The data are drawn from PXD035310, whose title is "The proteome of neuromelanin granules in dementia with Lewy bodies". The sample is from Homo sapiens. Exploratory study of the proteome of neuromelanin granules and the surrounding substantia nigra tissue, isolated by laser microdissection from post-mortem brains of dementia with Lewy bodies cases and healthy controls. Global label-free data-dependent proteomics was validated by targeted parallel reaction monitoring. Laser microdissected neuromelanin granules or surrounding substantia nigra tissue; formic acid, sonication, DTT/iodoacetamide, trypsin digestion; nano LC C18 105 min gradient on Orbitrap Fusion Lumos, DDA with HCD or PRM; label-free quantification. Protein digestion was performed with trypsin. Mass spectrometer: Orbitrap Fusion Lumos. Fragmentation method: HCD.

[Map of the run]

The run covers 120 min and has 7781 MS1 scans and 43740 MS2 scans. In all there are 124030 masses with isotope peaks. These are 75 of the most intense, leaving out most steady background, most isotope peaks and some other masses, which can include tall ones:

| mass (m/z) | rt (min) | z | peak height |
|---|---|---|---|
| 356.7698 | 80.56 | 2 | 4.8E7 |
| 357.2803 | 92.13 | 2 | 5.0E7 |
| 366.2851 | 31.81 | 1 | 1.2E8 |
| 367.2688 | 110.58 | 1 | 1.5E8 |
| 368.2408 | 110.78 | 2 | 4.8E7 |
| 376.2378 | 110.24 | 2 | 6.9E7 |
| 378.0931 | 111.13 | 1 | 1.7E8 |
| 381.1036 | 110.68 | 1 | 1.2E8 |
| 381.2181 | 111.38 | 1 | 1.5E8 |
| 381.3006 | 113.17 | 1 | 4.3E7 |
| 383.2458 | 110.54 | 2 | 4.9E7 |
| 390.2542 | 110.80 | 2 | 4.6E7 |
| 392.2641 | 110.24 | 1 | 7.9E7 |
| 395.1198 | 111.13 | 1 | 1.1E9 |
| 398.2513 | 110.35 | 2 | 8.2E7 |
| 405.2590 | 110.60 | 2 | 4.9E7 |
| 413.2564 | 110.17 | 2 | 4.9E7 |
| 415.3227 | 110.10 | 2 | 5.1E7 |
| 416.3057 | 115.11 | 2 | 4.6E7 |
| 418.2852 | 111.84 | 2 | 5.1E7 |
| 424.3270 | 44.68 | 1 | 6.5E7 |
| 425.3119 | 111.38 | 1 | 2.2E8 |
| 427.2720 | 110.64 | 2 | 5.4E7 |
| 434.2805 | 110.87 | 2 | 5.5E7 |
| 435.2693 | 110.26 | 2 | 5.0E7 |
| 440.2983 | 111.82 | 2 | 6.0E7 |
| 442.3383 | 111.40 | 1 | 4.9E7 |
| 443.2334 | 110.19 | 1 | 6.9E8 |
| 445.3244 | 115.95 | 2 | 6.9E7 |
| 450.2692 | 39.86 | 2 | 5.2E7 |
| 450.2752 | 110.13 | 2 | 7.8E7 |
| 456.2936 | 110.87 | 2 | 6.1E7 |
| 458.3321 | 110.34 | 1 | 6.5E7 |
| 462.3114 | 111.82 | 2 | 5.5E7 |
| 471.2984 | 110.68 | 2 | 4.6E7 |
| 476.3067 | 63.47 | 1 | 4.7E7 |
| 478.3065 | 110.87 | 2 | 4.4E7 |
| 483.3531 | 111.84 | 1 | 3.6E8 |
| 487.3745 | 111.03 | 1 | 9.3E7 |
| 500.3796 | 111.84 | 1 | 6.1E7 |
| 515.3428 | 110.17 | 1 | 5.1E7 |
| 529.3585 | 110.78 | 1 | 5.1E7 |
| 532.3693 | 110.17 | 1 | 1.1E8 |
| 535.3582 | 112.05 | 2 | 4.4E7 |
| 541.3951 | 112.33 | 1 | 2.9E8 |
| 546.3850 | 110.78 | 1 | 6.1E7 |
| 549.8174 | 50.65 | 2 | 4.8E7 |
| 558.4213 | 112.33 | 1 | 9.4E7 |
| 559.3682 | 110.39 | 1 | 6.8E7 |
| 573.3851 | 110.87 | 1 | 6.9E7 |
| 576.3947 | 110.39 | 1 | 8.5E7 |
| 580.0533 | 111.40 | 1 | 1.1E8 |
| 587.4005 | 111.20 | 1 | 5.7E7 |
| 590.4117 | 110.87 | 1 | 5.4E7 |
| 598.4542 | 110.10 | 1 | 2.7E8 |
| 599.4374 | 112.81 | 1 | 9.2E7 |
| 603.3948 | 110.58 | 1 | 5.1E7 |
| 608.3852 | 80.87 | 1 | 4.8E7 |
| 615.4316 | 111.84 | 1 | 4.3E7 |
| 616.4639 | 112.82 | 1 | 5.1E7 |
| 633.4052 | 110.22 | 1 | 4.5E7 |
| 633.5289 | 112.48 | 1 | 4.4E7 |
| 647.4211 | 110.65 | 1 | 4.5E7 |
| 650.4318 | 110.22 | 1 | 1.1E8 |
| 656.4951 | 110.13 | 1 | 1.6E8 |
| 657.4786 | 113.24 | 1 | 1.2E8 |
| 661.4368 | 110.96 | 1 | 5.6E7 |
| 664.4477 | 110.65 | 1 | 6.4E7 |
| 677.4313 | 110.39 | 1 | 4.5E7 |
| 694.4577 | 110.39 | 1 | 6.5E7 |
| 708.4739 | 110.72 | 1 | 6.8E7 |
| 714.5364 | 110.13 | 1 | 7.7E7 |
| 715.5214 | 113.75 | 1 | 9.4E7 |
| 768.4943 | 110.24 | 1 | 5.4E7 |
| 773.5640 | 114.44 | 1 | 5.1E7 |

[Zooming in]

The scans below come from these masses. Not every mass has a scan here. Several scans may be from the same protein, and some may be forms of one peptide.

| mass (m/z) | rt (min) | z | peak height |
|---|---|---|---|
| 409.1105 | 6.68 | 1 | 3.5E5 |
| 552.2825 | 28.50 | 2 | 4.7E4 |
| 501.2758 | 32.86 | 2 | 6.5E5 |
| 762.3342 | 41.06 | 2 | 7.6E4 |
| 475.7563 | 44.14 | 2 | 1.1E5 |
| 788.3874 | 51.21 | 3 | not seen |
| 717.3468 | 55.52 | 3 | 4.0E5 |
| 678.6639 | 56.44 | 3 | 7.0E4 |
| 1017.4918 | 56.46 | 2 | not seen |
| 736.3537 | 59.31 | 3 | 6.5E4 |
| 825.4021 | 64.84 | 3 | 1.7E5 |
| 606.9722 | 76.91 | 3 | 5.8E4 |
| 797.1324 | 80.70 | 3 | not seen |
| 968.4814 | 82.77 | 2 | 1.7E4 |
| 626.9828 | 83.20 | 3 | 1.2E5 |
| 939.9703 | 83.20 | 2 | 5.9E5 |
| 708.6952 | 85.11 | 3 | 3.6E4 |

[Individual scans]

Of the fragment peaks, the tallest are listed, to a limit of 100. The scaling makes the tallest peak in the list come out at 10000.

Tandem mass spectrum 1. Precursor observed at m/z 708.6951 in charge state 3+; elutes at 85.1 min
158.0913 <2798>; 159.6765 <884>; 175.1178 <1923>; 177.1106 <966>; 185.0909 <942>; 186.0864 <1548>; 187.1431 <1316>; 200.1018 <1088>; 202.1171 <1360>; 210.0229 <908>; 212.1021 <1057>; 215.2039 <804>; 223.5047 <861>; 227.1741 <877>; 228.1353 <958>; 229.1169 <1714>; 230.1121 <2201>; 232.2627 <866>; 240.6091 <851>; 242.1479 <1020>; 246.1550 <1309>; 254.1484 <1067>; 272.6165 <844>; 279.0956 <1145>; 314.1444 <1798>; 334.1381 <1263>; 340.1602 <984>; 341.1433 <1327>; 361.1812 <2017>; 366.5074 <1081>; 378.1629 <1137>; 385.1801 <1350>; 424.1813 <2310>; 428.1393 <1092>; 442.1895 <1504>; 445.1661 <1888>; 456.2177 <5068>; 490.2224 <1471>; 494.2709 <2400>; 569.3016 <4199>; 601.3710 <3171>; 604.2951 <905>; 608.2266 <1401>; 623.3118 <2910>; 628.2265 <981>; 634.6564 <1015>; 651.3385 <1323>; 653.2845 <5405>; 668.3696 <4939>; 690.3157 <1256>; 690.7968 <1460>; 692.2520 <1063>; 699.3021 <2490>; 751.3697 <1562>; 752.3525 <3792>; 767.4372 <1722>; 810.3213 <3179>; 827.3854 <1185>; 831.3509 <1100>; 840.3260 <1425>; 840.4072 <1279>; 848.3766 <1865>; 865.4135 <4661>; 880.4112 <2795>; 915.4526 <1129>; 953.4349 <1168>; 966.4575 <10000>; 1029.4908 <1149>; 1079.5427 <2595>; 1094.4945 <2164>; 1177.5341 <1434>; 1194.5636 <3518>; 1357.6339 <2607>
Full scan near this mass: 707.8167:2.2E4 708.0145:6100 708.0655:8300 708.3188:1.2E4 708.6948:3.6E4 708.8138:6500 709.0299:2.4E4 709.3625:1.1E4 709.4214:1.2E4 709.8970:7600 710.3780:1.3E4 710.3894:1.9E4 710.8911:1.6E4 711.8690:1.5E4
Peak labels: 175.1178 y1 | 246.1550 y2 | 494.2709 y4 | 623.3118 y5 | 751.3697 y6 | 865.4135 y7 | 966.4575 y8 | 1079.5427 y9 | 1194.5636 y10 | 1357.6339 y11 | 186.0864 b2 | 314.1444 b3 | 385.1801 b4 | 456.2177 b5 | 569.3016 b6 | 668.3696 b7 | 767.4372 b8 | 1177.5341 y10-NH3 | 651.3385 b7-NH3 | 158.0913 a2 | 200.1018 internal AQ | 229.1169 internal DI | 279.0956 internal YD | 378.1629 internal VYD
Proposed sequence: [+57.0215]-GAQAAIVVYDITNQETFAR (more likely than not)

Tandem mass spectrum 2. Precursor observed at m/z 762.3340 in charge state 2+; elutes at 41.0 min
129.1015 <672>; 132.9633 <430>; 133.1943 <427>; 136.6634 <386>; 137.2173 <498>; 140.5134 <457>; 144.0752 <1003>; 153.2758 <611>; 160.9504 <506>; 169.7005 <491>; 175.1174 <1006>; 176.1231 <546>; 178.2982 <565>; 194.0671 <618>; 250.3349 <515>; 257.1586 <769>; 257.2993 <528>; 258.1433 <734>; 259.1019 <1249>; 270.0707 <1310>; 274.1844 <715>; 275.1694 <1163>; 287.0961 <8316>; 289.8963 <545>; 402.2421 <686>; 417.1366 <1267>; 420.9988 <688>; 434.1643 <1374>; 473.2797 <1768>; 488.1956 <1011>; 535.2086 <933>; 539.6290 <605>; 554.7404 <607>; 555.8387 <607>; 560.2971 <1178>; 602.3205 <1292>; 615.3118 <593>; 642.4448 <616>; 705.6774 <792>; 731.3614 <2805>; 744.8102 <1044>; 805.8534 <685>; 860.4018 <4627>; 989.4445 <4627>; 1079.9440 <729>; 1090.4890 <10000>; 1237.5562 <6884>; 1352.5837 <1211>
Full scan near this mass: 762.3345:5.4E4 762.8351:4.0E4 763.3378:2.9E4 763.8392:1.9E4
Peak labels: 175.1174 y1 | 274.1844 y2 | 402.2421 y3 | 473.2797 y4 | 602.3205 y5 | 731.3614 y6 | 860.4018 y7 | 989.4445 y8 | 1090.4890 y9 | 1237.5562 y10 | 1352.5837 y11 | 287.0961 b2 | 434.1643 b3 | 535.2086 b4 | 257.1586 y2-NH3 | 270.0707 b2-NH3 | 417.1366 b3-NH3 | 144.0752 a1 | 259.1019 a2
Proposed sequence: [+57.0215]-NDFTEEEEAQVR (highly likely)

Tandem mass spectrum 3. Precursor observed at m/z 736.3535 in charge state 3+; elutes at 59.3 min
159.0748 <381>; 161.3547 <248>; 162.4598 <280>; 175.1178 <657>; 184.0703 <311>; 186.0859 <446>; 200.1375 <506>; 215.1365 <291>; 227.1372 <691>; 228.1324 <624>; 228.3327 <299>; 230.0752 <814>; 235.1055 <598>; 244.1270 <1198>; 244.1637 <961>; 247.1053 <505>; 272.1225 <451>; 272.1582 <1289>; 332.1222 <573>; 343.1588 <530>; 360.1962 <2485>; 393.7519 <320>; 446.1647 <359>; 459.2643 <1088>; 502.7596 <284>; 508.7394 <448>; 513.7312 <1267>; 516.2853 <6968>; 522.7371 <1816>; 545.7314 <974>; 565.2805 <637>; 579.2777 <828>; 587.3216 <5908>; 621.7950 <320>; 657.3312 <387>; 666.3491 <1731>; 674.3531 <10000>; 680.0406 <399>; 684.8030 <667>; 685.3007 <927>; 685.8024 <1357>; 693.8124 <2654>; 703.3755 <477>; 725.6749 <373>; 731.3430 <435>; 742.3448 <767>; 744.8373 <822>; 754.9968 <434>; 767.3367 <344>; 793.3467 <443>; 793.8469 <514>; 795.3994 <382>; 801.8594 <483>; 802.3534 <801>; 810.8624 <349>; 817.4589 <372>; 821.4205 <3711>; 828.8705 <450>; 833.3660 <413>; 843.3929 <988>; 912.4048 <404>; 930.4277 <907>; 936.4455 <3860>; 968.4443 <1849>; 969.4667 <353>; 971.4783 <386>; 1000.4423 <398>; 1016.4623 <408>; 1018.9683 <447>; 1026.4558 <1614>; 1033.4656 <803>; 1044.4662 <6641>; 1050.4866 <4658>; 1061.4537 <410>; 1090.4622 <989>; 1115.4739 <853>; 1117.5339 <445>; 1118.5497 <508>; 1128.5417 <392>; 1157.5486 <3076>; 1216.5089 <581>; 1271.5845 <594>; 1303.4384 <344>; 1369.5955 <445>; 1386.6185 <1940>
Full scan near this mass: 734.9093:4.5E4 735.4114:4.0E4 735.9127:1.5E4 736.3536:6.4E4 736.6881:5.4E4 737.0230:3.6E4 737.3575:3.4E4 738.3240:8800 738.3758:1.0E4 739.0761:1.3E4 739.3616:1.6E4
Peak labels: 175.1178 y1 | 360.1962 y3 | 459.2643 y4 | 516.2853 y5 | 587.3216 y6 | 674.3531 y7 | 821.4205 y8 | 936.4455 y9 | 1050.4866 y10 | 968.4443 y18++ | 1018.9683 y19++ | 272.1582 b2 | 742.3448 b6 | 843.3929 b7 | 930.4277 b8 | 1044.4662 b9 | 522.7371 b9++ | 1157.5486 b10 | 579.2777 b10++ | 1271.5845 b11 | 1386.6185 b12 | 693.8124 b12++ | 810.8624 b14++ | 657.3312 y7-NH3 | 1033.4656 y10-NH3 | 1026.4558 b9-H2O | 513.7312 b9-H2O++ | 1369.5955 b12-NH3 | 684.8030 b12-H2O++ | 685.3007 b12-NH3++ | 801.8594 b14-H2O++ | 802.3534 b14-NH3++ | 244.1637 a2 | 159.0748 internal TG | 186.0859 internal AN | 200.1375 internal NI-CO | 228.1324 internal NI | 230.0752 internal ND | 235.1055 internal FS | 343.1588 internal IND | 685.8024 b12-NH3++ isotope
Proposed sequence: [+57.0215]-LTGFHETSNINDFSAGVANR (less likely); LTGFH[+57.0215]ETSNINDFSAGVANR (less likely)
The site of the modification is ambiguous.

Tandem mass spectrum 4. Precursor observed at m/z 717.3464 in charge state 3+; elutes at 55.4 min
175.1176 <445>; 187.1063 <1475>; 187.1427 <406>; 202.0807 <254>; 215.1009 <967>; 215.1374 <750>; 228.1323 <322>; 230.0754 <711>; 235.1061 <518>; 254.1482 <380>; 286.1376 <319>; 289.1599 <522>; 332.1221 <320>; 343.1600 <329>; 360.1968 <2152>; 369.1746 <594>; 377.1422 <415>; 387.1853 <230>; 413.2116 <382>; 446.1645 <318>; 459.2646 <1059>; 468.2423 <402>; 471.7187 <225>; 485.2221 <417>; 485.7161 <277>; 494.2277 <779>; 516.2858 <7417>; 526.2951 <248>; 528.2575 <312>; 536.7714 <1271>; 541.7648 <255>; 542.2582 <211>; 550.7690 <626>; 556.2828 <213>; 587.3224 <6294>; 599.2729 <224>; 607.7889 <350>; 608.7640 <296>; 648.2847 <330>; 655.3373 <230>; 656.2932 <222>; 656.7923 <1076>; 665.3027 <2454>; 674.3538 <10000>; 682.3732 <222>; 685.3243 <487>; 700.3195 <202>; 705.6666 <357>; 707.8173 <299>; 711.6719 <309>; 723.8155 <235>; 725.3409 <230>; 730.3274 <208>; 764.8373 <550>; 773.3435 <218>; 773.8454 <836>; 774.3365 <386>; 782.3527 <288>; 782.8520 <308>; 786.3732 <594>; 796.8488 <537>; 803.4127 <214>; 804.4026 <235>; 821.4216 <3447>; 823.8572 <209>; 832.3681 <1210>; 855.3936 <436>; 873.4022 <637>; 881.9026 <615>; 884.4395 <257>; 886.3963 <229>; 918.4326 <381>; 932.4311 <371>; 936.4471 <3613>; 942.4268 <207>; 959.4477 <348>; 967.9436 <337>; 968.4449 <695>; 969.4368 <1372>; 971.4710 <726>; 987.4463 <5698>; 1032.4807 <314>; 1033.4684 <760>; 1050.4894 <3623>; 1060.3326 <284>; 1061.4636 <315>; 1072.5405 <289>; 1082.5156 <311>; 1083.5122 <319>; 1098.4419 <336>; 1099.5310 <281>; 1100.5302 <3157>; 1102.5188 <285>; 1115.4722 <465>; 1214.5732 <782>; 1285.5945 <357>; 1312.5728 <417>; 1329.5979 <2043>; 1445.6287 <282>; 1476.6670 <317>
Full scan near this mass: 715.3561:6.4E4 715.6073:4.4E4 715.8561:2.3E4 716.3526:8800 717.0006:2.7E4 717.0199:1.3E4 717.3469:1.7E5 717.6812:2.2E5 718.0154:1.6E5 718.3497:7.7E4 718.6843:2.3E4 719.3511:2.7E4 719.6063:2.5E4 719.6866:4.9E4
Peak labels: 175.1176 y1 | 289.1599 y2 | 360.1968 y3 | 459.2646 y4 | 516.2858 y5 | 587.3224 y6 | 674.3538 y7 | 821.4216 y8 | 936.4471 y9 | 1050.4894 y10 | 968.4449 y18++ | 215.1374 b2 | 556.2828 b5 | 685.3243 b6 | 786.3732 b7 | 873.4022 b8 | 987.4463 b9 | 494.2277 b9++ | 1100.5302 b10 | 550.7690 b10++ | 1214.5732 b11 | 607.7889 b11++ | 1329.5979 b12 | 665.3027 b12++ | 1476.6670 b13 | 782.3527 b14++ | 803.4127 y8-H2O | 804.4026 y8-NH3 | 918.4326 y9-H2O | 1032.4807 y10-H2O | 1033.4684 y10-NH3 | 959.4477 y18-H2O++ | 254.1482 b3-H2O | 855.3936 b8-H2O | 969.4368 b9-H2O | 485.2221 b9-H2O++ | 485.7161 b9-NH3++ | 1082.5156 b10-H2O | 1083.5122 b10-NH3 | 541.7648 b10-H2O++ | 542.2582 b10-NH3++ | 599.2729 b11-NH3++ | 1312.5728 b12-NH3 | 656.2932 b12-H2O++ | 656.7923 b12-NH3++ | 730.3274 b13-NH3++ | 773.3435 b14-H2O++ | 773.8454 b14-NH3++ | 187.1427 a2 | 1072.5405 a10 | 711.6719 precursor-NH3+++ | 202.0807 internal SN | 228.1323 internal NI | 230.0754 internal ND | 235.1061 internal FS | 343.1600 internal IND | 377.1422 internal NDF | 782.8520 b14++ isotope
Proposed sequence: LTGFHETSNINDFSAGVANR (almost certain)

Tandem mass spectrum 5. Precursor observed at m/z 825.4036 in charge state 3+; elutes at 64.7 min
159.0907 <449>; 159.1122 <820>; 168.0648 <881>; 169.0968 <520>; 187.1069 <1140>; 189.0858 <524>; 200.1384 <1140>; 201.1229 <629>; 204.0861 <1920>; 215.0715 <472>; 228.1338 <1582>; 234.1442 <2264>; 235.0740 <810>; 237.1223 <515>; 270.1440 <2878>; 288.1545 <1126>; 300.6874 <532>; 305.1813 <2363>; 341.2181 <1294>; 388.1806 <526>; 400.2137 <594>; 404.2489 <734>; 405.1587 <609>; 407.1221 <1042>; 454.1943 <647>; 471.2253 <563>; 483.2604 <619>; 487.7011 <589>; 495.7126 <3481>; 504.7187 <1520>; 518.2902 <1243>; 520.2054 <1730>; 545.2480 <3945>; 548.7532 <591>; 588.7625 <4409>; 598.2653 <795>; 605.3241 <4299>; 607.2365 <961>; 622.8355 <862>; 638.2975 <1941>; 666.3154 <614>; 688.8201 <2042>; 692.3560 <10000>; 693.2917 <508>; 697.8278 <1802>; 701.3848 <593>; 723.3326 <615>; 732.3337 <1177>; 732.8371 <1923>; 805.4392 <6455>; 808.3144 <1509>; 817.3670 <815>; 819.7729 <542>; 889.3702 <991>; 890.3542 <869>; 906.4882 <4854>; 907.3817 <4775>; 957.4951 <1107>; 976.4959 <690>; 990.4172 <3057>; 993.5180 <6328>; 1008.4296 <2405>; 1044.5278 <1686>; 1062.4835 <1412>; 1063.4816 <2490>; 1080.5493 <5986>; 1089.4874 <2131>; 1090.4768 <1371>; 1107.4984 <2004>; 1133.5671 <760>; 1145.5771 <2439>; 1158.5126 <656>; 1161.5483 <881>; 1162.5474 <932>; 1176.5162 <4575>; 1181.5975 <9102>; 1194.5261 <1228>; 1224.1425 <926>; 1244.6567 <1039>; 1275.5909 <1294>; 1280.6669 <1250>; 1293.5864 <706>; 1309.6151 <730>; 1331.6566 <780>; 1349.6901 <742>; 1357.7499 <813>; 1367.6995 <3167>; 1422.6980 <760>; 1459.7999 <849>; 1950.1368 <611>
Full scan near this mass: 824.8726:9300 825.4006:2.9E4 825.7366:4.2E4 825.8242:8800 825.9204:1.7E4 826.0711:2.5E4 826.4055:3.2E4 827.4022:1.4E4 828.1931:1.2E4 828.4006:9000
Peak labels: 234.1442 y2 | 305.1813 y3 | 404.2489 y4 | 518.2902 y5 | 605.3241 y6 | 692.3560 y7 | 805.4392 y8 | 906.4882 y9 | 993.5180 y10 | 1080.5493 y11 | 1181.5975 y12 | 1280.6669 y13 | 1367.6995 y14 | 235.0740 b2 | 407.1221 b4 | 520.2054 b5 | 607.2365 b6 | 808.3144 b8 | 907.3817 b9 | 1008.4296 b10 | 1107.4984 b11 | 1194.5261 b12 | 1293.5864 b13 | 288.1545 y3-NH3 | 976.4959 y10-NH3 | 1349.6901 y14-H2O | 889.3702 b9-H2O | 890.3542 b9-NH3 | 990.4172 b10-H2O | 1089.4874 b11-H2O | 1090.4768 b11-NH3 | 1176.5162 b12-H2O | 1275.5909 b13-H2O | 159.1122 internal VS-CO | 169.0968 internal VS-H2O | 187.1069 internal VS | 189.0858 internal TS | 201.1229 internal LS | 388.1806 internal SSNV
Proposed sequence: M[+15.9949]SGDLSSNVTVSVTSSTISSNVASK (almost certain)

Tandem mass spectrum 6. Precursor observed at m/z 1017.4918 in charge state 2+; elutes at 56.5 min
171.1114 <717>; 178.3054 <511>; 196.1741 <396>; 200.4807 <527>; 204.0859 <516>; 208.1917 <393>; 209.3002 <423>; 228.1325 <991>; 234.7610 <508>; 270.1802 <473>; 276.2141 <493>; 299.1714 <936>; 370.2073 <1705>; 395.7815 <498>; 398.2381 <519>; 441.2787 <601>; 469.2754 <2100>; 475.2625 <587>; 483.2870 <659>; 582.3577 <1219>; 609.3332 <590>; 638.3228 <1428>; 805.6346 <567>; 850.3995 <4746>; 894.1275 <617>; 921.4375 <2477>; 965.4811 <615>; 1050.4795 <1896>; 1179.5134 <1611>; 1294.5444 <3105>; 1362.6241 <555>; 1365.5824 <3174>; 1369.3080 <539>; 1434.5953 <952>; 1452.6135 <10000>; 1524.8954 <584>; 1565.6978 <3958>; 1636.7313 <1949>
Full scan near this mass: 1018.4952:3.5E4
Peak labels: 475.2625 y5 | 638.3228 y6 | 850.3995 y8 | 921.4375 y9 | 1050.4795 y10 | 1179.5134 y11 | 1294.5444 y12 | 1365.5824 y13 | 1452.6135 y14 | 1565.6978 y15 | 1636.7313 y16 | 171.1114 b2 | 270.1802 b3 | 398.2381 b4 | 469.2754 b5 | 582.3577 b6 | 1434.5953 y14-H2O | 441.2787 a5 | 228.1325 internal VQ | 299.1714 internal AVQ | 370.2073 internal AVQA
Proposed sequence: VAVQAISADEEAPDYGSGVR (almost certain)

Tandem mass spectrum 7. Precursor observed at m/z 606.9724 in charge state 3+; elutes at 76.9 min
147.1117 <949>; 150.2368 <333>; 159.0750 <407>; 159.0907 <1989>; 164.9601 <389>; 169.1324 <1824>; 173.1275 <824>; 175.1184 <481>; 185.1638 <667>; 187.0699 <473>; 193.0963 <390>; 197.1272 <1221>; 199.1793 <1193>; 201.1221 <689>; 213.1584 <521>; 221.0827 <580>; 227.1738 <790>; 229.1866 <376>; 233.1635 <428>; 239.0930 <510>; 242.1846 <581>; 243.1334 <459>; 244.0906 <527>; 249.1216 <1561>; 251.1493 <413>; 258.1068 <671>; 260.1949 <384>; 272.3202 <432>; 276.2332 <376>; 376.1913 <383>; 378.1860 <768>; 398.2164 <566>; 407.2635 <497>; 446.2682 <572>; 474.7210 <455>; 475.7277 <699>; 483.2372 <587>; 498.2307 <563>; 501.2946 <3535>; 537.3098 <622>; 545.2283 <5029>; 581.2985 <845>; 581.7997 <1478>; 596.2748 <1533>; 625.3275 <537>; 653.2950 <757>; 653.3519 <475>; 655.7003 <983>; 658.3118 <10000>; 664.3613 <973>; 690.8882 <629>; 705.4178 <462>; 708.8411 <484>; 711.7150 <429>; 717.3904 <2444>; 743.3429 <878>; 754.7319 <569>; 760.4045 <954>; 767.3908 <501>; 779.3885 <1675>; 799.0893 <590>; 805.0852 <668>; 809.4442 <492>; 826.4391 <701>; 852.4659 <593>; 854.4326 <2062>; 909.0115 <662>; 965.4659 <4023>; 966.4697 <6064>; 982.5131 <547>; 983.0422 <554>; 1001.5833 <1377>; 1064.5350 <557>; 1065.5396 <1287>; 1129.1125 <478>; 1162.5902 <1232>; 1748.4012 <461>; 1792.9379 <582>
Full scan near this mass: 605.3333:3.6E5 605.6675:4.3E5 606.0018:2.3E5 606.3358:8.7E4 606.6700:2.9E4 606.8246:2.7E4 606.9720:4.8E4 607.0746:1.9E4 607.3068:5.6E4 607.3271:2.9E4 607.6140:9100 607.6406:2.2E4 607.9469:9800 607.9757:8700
Peak labels: 147.1117 y1 | 260.1949 y2 | 407.2635 y3 | 664.3613 y5 | 779.3885 y6 | 965.4659 y7 | 483.2372 y7++ | 1064.5350 y8 | 581.2985 y9++ | 545.2283 b4 | 658.3118 b5 | 378.1860 b6++ | 854.4326 b7 | 242.1846 y2-H2O | 474.7210 y7-NH3++ | 826.4391 a7 | 498.2307 internal PVWD | 159.0907 immonium W
Proposed sequence: [+57.0215]-RTDDIPVWDQEFLK (more likely than not)

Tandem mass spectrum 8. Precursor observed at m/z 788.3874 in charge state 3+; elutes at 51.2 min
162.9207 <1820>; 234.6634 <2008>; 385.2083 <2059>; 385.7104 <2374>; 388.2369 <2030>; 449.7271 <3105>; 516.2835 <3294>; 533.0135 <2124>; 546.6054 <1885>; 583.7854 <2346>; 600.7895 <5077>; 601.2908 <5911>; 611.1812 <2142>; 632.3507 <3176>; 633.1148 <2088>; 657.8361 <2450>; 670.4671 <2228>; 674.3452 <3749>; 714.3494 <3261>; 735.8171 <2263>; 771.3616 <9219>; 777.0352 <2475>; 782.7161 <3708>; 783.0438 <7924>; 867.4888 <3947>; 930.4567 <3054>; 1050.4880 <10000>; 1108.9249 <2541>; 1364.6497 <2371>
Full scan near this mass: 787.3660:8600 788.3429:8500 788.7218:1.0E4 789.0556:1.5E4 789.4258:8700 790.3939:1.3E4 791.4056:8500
Peak labels: 516.2835 y5 | 674.3452 y7 | 1050.4880 y10 | 1364.6497 y13 | 632.3507 b5 | 385.2083 b6++ | 449.7271 b7++ | 600.7895 b10++ | 714.3494 b12++ | 782.7161 precursor-NH3+++ | 601.2908 b10++ isotope | 783.0438 precursor-NH3+++ isotope
Proposed sequence: [+57.0215]-RLTGFHETSNINDFSAGVANR (less likely)

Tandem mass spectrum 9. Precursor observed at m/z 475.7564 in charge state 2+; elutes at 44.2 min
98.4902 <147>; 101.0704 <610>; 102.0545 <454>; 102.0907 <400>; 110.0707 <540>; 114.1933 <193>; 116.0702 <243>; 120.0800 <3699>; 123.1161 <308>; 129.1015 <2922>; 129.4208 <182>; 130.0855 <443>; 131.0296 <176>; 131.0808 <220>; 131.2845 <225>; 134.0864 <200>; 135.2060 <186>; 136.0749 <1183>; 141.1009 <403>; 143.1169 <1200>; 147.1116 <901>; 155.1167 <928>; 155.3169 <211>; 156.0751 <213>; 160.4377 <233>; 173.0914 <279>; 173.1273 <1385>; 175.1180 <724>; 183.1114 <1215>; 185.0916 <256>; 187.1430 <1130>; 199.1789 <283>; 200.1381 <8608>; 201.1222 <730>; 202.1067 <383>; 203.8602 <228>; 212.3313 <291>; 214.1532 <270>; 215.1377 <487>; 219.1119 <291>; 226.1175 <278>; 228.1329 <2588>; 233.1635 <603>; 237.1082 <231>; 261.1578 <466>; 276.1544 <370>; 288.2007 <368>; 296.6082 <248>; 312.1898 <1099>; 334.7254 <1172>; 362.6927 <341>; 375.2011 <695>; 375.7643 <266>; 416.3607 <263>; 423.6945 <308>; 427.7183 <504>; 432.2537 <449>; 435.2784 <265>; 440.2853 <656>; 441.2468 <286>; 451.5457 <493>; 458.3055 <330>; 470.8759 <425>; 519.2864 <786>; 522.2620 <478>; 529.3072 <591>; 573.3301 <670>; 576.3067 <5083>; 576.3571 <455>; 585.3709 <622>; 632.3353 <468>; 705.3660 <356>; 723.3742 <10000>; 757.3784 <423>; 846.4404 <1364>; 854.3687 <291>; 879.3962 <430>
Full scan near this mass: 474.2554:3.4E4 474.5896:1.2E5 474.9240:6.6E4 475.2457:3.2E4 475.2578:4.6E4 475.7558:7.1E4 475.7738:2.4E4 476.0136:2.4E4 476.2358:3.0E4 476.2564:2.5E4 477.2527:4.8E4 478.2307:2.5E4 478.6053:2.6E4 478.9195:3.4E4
Peak labels: 175.1180 y1 | 288.2007 y2 | 432.2537 y4 | 519.2864 y5 | 576.3067 y6 | 723.3742 y7 | 228.1329 b2 | 375.2011 b3 | 705.3660 y7-H2O | 200.1381 a2 | 173.1273 internal SL-CO | 183.1114 internal SL-H2O | 201.1222 internal SL | 233.1635 internal LF-CO | 261.1578 internal LF | 120.0800 immonium F
Proposed sequence: NLFGSGSLR (almost certain)

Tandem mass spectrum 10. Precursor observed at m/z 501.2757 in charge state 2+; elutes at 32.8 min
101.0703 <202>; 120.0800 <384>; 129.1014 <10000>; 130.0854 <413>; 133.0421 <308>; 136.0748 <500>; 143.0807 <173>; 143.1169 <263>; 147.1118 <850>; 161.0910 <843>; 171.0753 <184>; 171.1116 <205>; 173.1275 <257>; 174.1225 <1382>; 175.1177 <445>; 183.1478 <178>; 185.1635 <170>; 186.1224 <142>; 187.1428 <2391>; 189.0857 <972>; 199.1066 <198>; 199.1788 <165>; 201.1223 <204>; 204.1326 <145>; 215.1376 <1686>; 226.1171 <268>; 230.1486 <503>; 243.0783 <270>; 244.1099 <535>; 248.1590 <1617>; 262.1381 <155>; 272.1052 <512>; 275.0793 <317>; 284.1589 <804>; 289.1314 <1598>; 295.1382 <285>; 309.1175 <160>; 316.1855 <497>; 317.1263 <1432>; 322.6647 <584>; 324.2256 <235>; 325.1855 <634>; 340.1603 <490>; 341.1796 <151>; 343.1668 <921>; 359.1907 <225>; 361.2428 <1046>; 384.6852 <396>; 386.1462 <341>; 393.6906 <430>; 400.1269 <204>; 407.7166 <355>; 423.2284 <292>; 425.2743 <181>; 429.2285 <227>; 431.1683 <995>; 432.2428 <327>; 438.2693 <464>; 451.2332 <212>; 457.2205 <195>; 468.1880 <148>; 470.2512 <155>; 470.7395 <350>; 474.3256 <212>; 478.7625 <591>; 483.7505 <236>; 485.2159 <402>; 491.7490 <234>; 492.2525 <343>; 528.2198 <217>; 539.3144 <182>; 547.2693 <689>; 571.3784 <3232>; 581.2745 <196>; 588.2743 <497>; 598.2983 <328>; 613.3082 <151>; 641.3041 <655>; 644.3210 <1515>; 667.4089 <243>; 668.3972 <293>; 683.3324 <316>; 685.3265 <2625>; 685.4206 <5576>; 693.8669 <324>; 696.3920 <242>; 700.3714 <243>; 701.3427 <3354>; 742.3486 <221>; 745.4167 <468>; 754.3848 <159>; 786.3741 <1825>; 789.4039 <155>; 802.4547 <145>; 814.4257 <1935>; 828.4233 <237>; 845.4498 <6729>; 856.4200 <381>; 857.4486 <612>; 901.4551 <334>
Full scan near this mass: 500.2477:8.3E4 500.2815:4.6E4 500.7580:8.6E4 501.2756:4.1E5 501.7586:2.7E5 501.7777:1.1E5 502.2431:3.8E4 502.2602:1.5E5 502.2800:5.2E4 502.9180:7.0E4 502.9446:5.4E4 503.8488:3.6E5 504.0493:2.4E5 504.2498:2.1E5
Peak labels: 147.1118 y1 | 248.1590 y2 | 361.2428 y3 | 474.3256 y4 | 571.3784 y5 | 685.4206 y6 | 845.4498 y7 | 423.2284 y7++ | 317.1263 b2 | 431.1683 b3 | 528.2198 b4 | 641.3041 b5 | 754.3848 b6 | 130.0854 y1-NH3 | 230.1486 y2-H2O | 667.4089 y6-H2O | 668.3972 y6-NH3 | 828.4233 y7-NH3 | 129.1014 a1 | 289.1314 a2 | 613.3082 a5 | 187.1428 internal IT-CO | 215.1376 internal IT | 275.0793 internal C[+57.0215]N | 324.2256 internal PII | 325.1855 internal NPI | 425.2743 internal PIIT | 438.2693 internal NPII | 485.2159 internal C[+57.0215]NPI | 133.0421 immonium C(cam)
Proposed sequence: [+57.0215]-VC[+57.0215]NPIITK (more likely than not)

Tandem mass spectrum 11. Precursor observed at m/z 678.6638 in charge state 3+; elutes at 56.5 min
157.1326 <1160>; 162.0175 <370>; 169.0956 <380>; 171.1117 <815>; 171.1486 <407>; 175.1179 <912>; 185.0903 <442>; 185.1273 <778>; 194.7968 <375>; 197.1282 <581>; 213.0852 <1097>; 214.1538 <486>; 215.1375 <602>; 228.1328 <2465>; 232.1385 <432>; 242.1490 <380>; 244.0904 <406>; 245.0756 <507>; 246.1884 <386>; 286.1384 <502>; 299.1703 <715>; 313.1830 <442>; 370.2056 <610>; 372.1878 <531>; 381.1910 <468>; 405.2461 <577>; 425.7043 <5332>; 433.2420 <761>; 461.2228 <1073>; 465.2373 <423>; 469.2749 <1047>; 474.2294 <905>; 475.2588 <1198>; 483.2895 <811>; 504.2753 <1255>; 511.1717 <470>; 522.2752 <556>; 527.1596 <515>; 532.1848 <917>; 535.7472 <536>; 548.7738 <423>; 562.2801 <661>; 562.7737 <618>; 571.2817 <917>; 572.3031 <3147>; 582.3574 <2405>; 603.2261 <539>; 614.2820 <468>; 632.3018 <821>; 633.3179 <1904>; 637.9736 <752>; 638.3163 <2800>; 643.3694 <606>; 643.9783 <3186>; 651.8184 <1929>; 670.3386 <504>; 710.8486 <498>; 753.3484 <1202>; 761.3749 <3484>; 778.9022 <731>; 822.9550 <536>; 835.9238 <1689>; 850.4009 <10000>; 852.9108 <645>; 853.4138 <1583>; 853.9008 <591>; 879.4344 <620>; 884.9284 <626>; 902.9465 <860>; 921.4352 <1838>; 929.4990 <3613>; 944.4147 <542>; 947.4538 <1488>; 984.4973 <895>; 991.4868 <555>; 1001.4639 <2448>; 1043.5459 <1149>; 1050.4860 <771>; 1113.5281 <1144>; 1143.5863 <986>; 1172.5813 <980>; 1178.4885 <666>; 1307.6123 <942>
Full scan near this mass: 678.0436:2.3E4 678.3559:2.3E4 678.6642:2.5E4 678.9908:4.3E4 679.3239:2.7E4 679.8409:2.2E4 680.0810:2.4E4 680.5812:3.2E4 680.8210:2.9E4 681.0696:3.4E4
Same neutral mass as scan 6, at another charge and at about the same time. The peaks in common include that scan's b2, b5, b6, y5, y6, y8, y9 and y10.
Peak labels: 175.1179 y1 | 475.2588 y5 | 638.3163 y6 | 753.3484 y7 | 850.4009 y8 | 425.7043 y8++ | 921.4352 y9 | 461.2228 y9++ | 1050.4860 y10 | 171.1117 b2 | 469.2749 b5 | 582.3574 b6 | 984.4973 b10 | 1113.5281 b11 | 299.1703 internal AVQ | 313.1830 internal QAI | 370.2056 internal AVQA
Proposed sequence: VAVQAISADEEAPDYGSGVR (almost certain)

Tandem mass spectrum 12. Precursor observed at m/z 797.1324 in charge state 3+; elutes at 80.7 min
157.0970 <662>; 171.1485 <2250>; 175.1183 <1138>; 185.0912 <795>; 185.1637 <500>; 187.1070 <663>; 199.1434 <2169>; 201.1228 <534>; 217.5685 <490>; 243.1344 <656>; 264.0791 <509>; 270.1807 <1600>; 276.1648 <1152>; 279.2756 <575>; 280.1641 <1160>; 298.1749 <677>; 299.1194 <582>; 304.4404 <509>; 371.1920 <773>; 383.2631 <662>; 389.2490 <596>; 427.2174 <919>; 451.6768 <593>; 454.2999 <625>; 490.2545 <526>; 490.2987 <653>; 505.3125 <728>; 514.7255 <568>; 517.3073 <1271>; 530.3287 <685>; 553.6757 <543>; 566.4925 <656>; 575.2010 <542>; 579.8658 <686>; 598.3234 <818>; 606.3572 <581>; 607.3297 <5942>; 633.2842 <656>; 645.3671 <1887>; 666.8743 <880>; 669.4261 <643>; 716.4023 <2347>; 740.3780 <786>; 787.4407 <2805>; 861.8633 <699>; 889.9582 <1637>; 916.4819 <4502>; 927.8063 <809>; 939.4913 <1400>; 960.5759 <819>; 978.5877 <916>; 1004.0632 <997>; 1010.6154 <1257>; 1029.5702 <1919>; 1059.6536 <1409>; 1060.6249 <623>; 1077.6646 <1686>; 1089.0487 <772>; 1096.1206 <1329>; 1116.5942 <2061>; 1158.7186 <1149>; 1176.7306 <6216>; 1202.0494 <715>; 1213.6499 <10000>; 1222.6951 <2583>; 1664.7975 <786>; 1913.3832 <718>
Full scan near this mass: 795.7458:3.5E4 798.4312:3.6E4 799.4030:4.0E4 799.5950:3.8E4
Peak labels: 175.1183 y1 | 276.1648 y2 | 389.2490 y3 | 517.3073 y4 | 645.3671 y5 | 716.4023 y6 | 787.4407 y7 | 916.4819 y8 | 1029.5702 y9 | 1116.5942 y10 | 1213.6499 y11 | 607.3297 y11++ | 1004.0632 y19++ | 1096.1206 y21++ | 199.1434 b2 | 270.1807 b3 | 383.2631 b4 | 454.2999 b5 | 669.4261 b7 | 1077.6646 b11 | 1176.7306 b12 | 598.3234 y11-H2O++ | 1059.6536 b11-H2O | 530.3287 b11-H2O++ | 1158.7186 b12-H2O | 579.8658 b12-H2O++ | 171.1485 a2 | 157.0970 internal PS-CO | 185.0912 internal PS | 201.1228 internal TV | 243.1344 internal LE | 280.1641 internal PTV-H2O | 298.1749 internal PTV | 427.2174 internal PSLE
Proposed sequence: VVALASKPLPTVPSLEAAQQLTR (almost certain)

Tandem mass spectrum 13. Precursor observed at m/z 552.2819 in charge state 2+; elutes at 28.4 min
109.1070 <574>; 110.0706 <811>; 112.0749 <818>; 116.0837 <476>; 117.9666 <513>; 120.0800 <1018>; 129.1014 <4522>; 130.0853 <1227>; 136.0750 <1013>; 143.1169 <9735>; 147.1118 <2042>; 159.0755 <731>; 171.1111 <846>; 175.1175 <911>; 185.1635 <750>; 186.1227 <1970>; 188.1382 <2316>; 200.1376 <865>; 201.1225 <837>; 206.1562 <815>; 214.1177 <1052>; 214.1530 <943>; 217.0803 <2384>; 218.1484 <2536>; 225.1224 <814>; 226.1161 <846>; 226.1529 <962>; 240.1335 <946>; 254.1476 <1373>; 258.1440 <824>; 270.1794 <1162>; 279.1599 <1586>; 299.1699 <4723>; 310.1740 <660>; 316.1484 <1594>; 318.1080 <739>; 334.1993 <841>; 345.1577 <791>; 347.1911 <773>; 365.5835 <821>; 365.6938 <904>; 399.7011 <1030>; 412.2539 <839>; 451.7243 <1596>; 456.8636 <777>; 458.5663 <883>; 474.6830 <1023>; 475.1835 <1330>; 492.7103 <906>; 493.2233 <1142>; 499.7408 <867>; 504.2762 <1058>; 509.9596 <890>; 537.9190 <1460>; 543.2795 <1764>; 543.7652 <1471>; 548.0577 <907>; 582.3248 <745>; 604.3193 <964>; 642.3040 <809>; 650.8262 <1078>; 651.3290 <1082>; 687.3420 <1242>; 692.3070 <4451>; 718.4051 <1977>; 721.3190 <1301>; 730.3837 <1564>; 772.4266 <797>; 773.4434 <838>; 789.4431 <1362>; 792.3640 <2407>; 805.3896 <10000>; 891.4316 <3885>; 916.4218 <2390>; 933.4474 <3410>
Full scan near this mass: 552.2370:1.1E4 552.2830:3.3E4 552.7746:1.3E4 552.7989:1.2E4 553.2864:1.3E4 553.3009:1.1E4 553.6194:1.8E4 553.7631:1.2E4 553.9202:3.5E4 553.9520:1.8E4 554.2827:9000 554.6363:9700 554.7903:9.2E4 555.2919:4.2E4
Peak labels: 147.1118 y1 | 218.1484 y2 | 347.1911 y3 | 692.3070 y6 | 805.3896 y7 | 933.4474 y8 | 171.1111 b1 | 299.1699 b2 | 412.2539 b3 | 129.1014 y1-H2O | 130.0853 y1-NH3 | 200.1376 y2-H2O | 201.1225 y2-NH3 | 916.4218 y8-NH3 | 143.1169 a1 | 543.2795 precursor-H2O++ | 543.7652 precursor-NH3++
Proposed sequence: [+57.0215]-LQLSEEEAK (highly likely)

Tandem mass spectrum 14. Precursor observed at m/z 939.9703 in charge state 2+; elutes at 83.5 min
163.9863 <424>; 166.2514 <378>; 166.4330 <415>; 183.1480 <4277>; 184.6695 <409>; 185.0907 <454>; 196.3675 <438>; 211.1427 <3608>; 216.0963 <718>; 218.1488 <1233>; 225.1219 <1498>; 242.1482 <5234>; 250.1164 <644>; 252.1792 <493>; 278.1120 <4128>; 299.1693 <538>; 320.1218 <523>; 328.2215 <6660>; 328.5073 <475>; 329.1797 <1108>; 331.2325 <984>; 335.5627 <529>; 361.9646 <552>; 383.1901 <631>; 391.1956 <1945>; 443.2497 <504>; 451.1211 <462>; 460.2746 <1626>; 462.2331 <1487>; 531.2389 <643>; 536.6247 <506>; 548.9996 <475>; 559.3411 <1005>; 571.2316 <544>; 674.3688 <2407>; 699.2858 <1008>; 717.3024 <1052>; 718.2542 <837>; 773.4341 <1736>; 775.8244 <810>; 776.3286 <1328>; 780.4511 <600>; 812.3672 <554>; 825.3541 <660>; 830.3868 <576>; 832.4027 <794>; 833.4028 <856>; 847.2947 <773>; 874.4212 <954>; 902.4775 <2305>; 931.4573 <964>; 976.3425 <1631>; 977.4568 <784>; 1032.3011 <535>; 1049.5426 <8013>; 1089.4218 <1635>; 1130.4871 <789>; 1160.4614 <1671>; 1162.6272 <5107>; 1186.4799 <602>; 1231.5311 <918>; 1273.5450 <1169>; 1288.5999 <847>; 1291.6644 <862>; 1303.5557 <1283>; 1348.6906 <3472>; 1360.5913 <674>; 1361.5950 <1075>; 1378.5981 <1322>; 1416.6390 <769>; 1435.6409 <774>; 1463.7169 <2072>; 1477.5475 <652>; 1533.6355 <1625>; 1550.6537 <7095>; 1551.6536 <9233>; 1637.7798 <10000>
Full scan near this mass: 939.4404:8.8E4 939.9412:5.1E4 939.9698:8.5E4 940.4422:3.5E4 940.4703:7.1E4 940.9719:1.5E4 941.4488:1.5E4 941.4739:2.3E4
Peak labels: 218.1488 y2 | 331.2325 y3 | 460.2746 y4 | 559.3411 y5 | 674.3688 y6 | 773.4341 y7 | 902.4775 y8 | 1049.5426 y9 | 1162.6272 y10 | 1291.6644 y11 | 1348.6906 y12 | 1463.7169 y13 | 1637.7798 y15 | 242.1482 b2 | 329.1797 b3 | 531.2389 b5 | 717.3024 b7 | 830.3868 b8 | 977.4568 b9 | 443.2497 y4-NH3 | 874.4212 y16-H2O++ | 225.1219 b2-NH3 | 571.2316 b6-NH3 | 699.2858 b7-H2O | 812.3672 b8-H2O | 1303.5557 b12-NH3 | 931.4573 precursor-NH3++ | 216.0963 internal QS
Proposed sequence: LQSSDGEIFEVDVEIAK (almost certain)
Probably co-isolated: YNLAIEEHC[+57.0215]TFGDPIV (2+), giving 278.1120 b2 | 328.2215 y3 | 391.1956 b3 | 462.2331 b4 | 833.4028 b7 | 1130.4871 b9 | 1231.5311 b10 | 1378.5981 b11 | 1416.6390 y12 | 1550.6537 b13

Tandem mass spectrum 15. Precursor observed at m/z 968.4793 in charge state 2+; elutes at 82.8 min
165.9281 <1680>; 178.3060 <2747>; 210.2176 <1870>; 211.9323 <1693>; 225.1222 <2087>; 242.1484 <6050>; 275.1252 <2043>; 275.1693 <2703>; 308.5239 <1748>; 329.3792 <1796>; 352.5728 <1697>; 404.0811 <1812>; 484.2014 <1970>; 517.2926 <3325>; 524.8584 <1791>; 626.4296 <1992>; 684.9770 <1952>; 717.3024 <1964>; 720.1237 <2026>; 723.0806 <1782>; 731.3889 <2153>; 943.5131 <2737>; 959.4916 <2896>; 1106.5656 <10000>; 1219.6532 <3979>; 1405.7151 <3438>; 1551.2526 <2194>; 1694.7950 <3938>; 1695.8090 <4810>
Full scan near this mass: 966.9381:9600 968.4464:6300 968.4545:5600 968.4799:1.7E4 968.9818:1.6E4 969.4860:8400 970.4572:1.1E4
Peak labels: 517.2926 y4 | 731.3889 y6 | 959.4916 y8 | 1106.5656 y9 | 1219.6532 y10 | 1405.7151 y12 | 1694.7950 y15 | 242.1484 b2 | 717.3024 b7 | 225.1222 b2-NH3 | 1695.8090 y15 isotope
Proposed sequence: LQSSDGEIFEVDVE[+57.0215]IAK (less likely); LQSSDGEIFEVDVEIAK[+57.0215] (less likely)
The site of the modification is ambiguous.

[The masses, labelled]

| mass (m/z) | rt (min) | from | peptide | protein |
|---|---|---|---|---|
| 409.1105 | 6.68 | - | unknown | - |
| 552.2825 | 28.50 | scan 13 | [+57.0215]-LQLSEEEAK | MYO5A |
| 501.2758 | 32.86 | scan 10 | [+57.0215]-VC[+57.0215]NPIITK (uncertain) | HSPA8, if the peptide is right |
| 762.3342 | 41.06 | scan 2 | [+57.0215]-NDFTEEEEAQVR | SKP1 |
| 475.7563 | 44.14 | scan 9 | NLFGSGSLR | KIF1A |
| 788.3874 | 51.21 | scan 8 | [+57.0215]-RLTGFHETSNINDFSAGVANR (only a guess) | GLUL, if the peptide is right |
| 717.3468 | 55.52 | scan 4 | LTGFHETSNINDFSAGVANR | GLUL |
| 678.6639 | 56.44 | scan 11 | VAVQAISADEEAPDYGSGVR | KIF1A |
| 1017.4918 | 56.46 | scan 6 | VAVQAISADEEAPDYGSGVR | KIF1A |
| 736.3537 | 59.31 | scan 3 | [+57.0215]-LTGFHETSNINDFSAGVANR (only a guess) | GLUL, if the peptide is right |
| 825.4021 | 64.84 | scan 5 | M[+15.9949]SGDLSSNVTVSVTSSTISSNVASK | KRT2 (or a close relative) |
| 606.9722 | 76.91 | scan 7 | [+57.0215]-RTDDIPVWDQEFLK (uncertain) | SKP1, if the peptide is right |
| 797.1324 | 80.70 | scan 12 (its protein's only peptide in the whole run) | VVALASKPLPTVPSLEAAQQLTR | ATP13A2 (rests on one peptide) |
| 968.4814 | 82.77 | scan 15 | LQSSDGEIFEVDVE[+57.0215]IAK (only a guess) | SKP1, if the peptide is right |
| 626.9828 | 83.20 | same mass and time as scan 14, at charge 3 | LQSSDGEIFEVDVEIAK | SKP1 |
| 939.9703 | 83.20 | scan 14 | LQSSDGEIFEVDVEIAK | SKP1 |
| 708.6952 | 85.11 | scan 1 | [+57.0215]-GAQAAIVVYDITNQETFAR (uncertain) | RAB5B, if the peptide is right |

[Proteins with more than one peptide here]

- Scans 2 and 14: 2 peptides of S-phase kinase-associated protein 1 (SKP1, P63208). These scans cover residues 6-22 and 143-154 of its 163 residues. Scans 7 and 15 may belong here too.
- Scans 6, 9 and 11: 2 peptides of Kinesin-like protein KIF1A (KIF1A, Q12756). These scans cover residues 885-904 and 1306-1314 of its 1690 residues.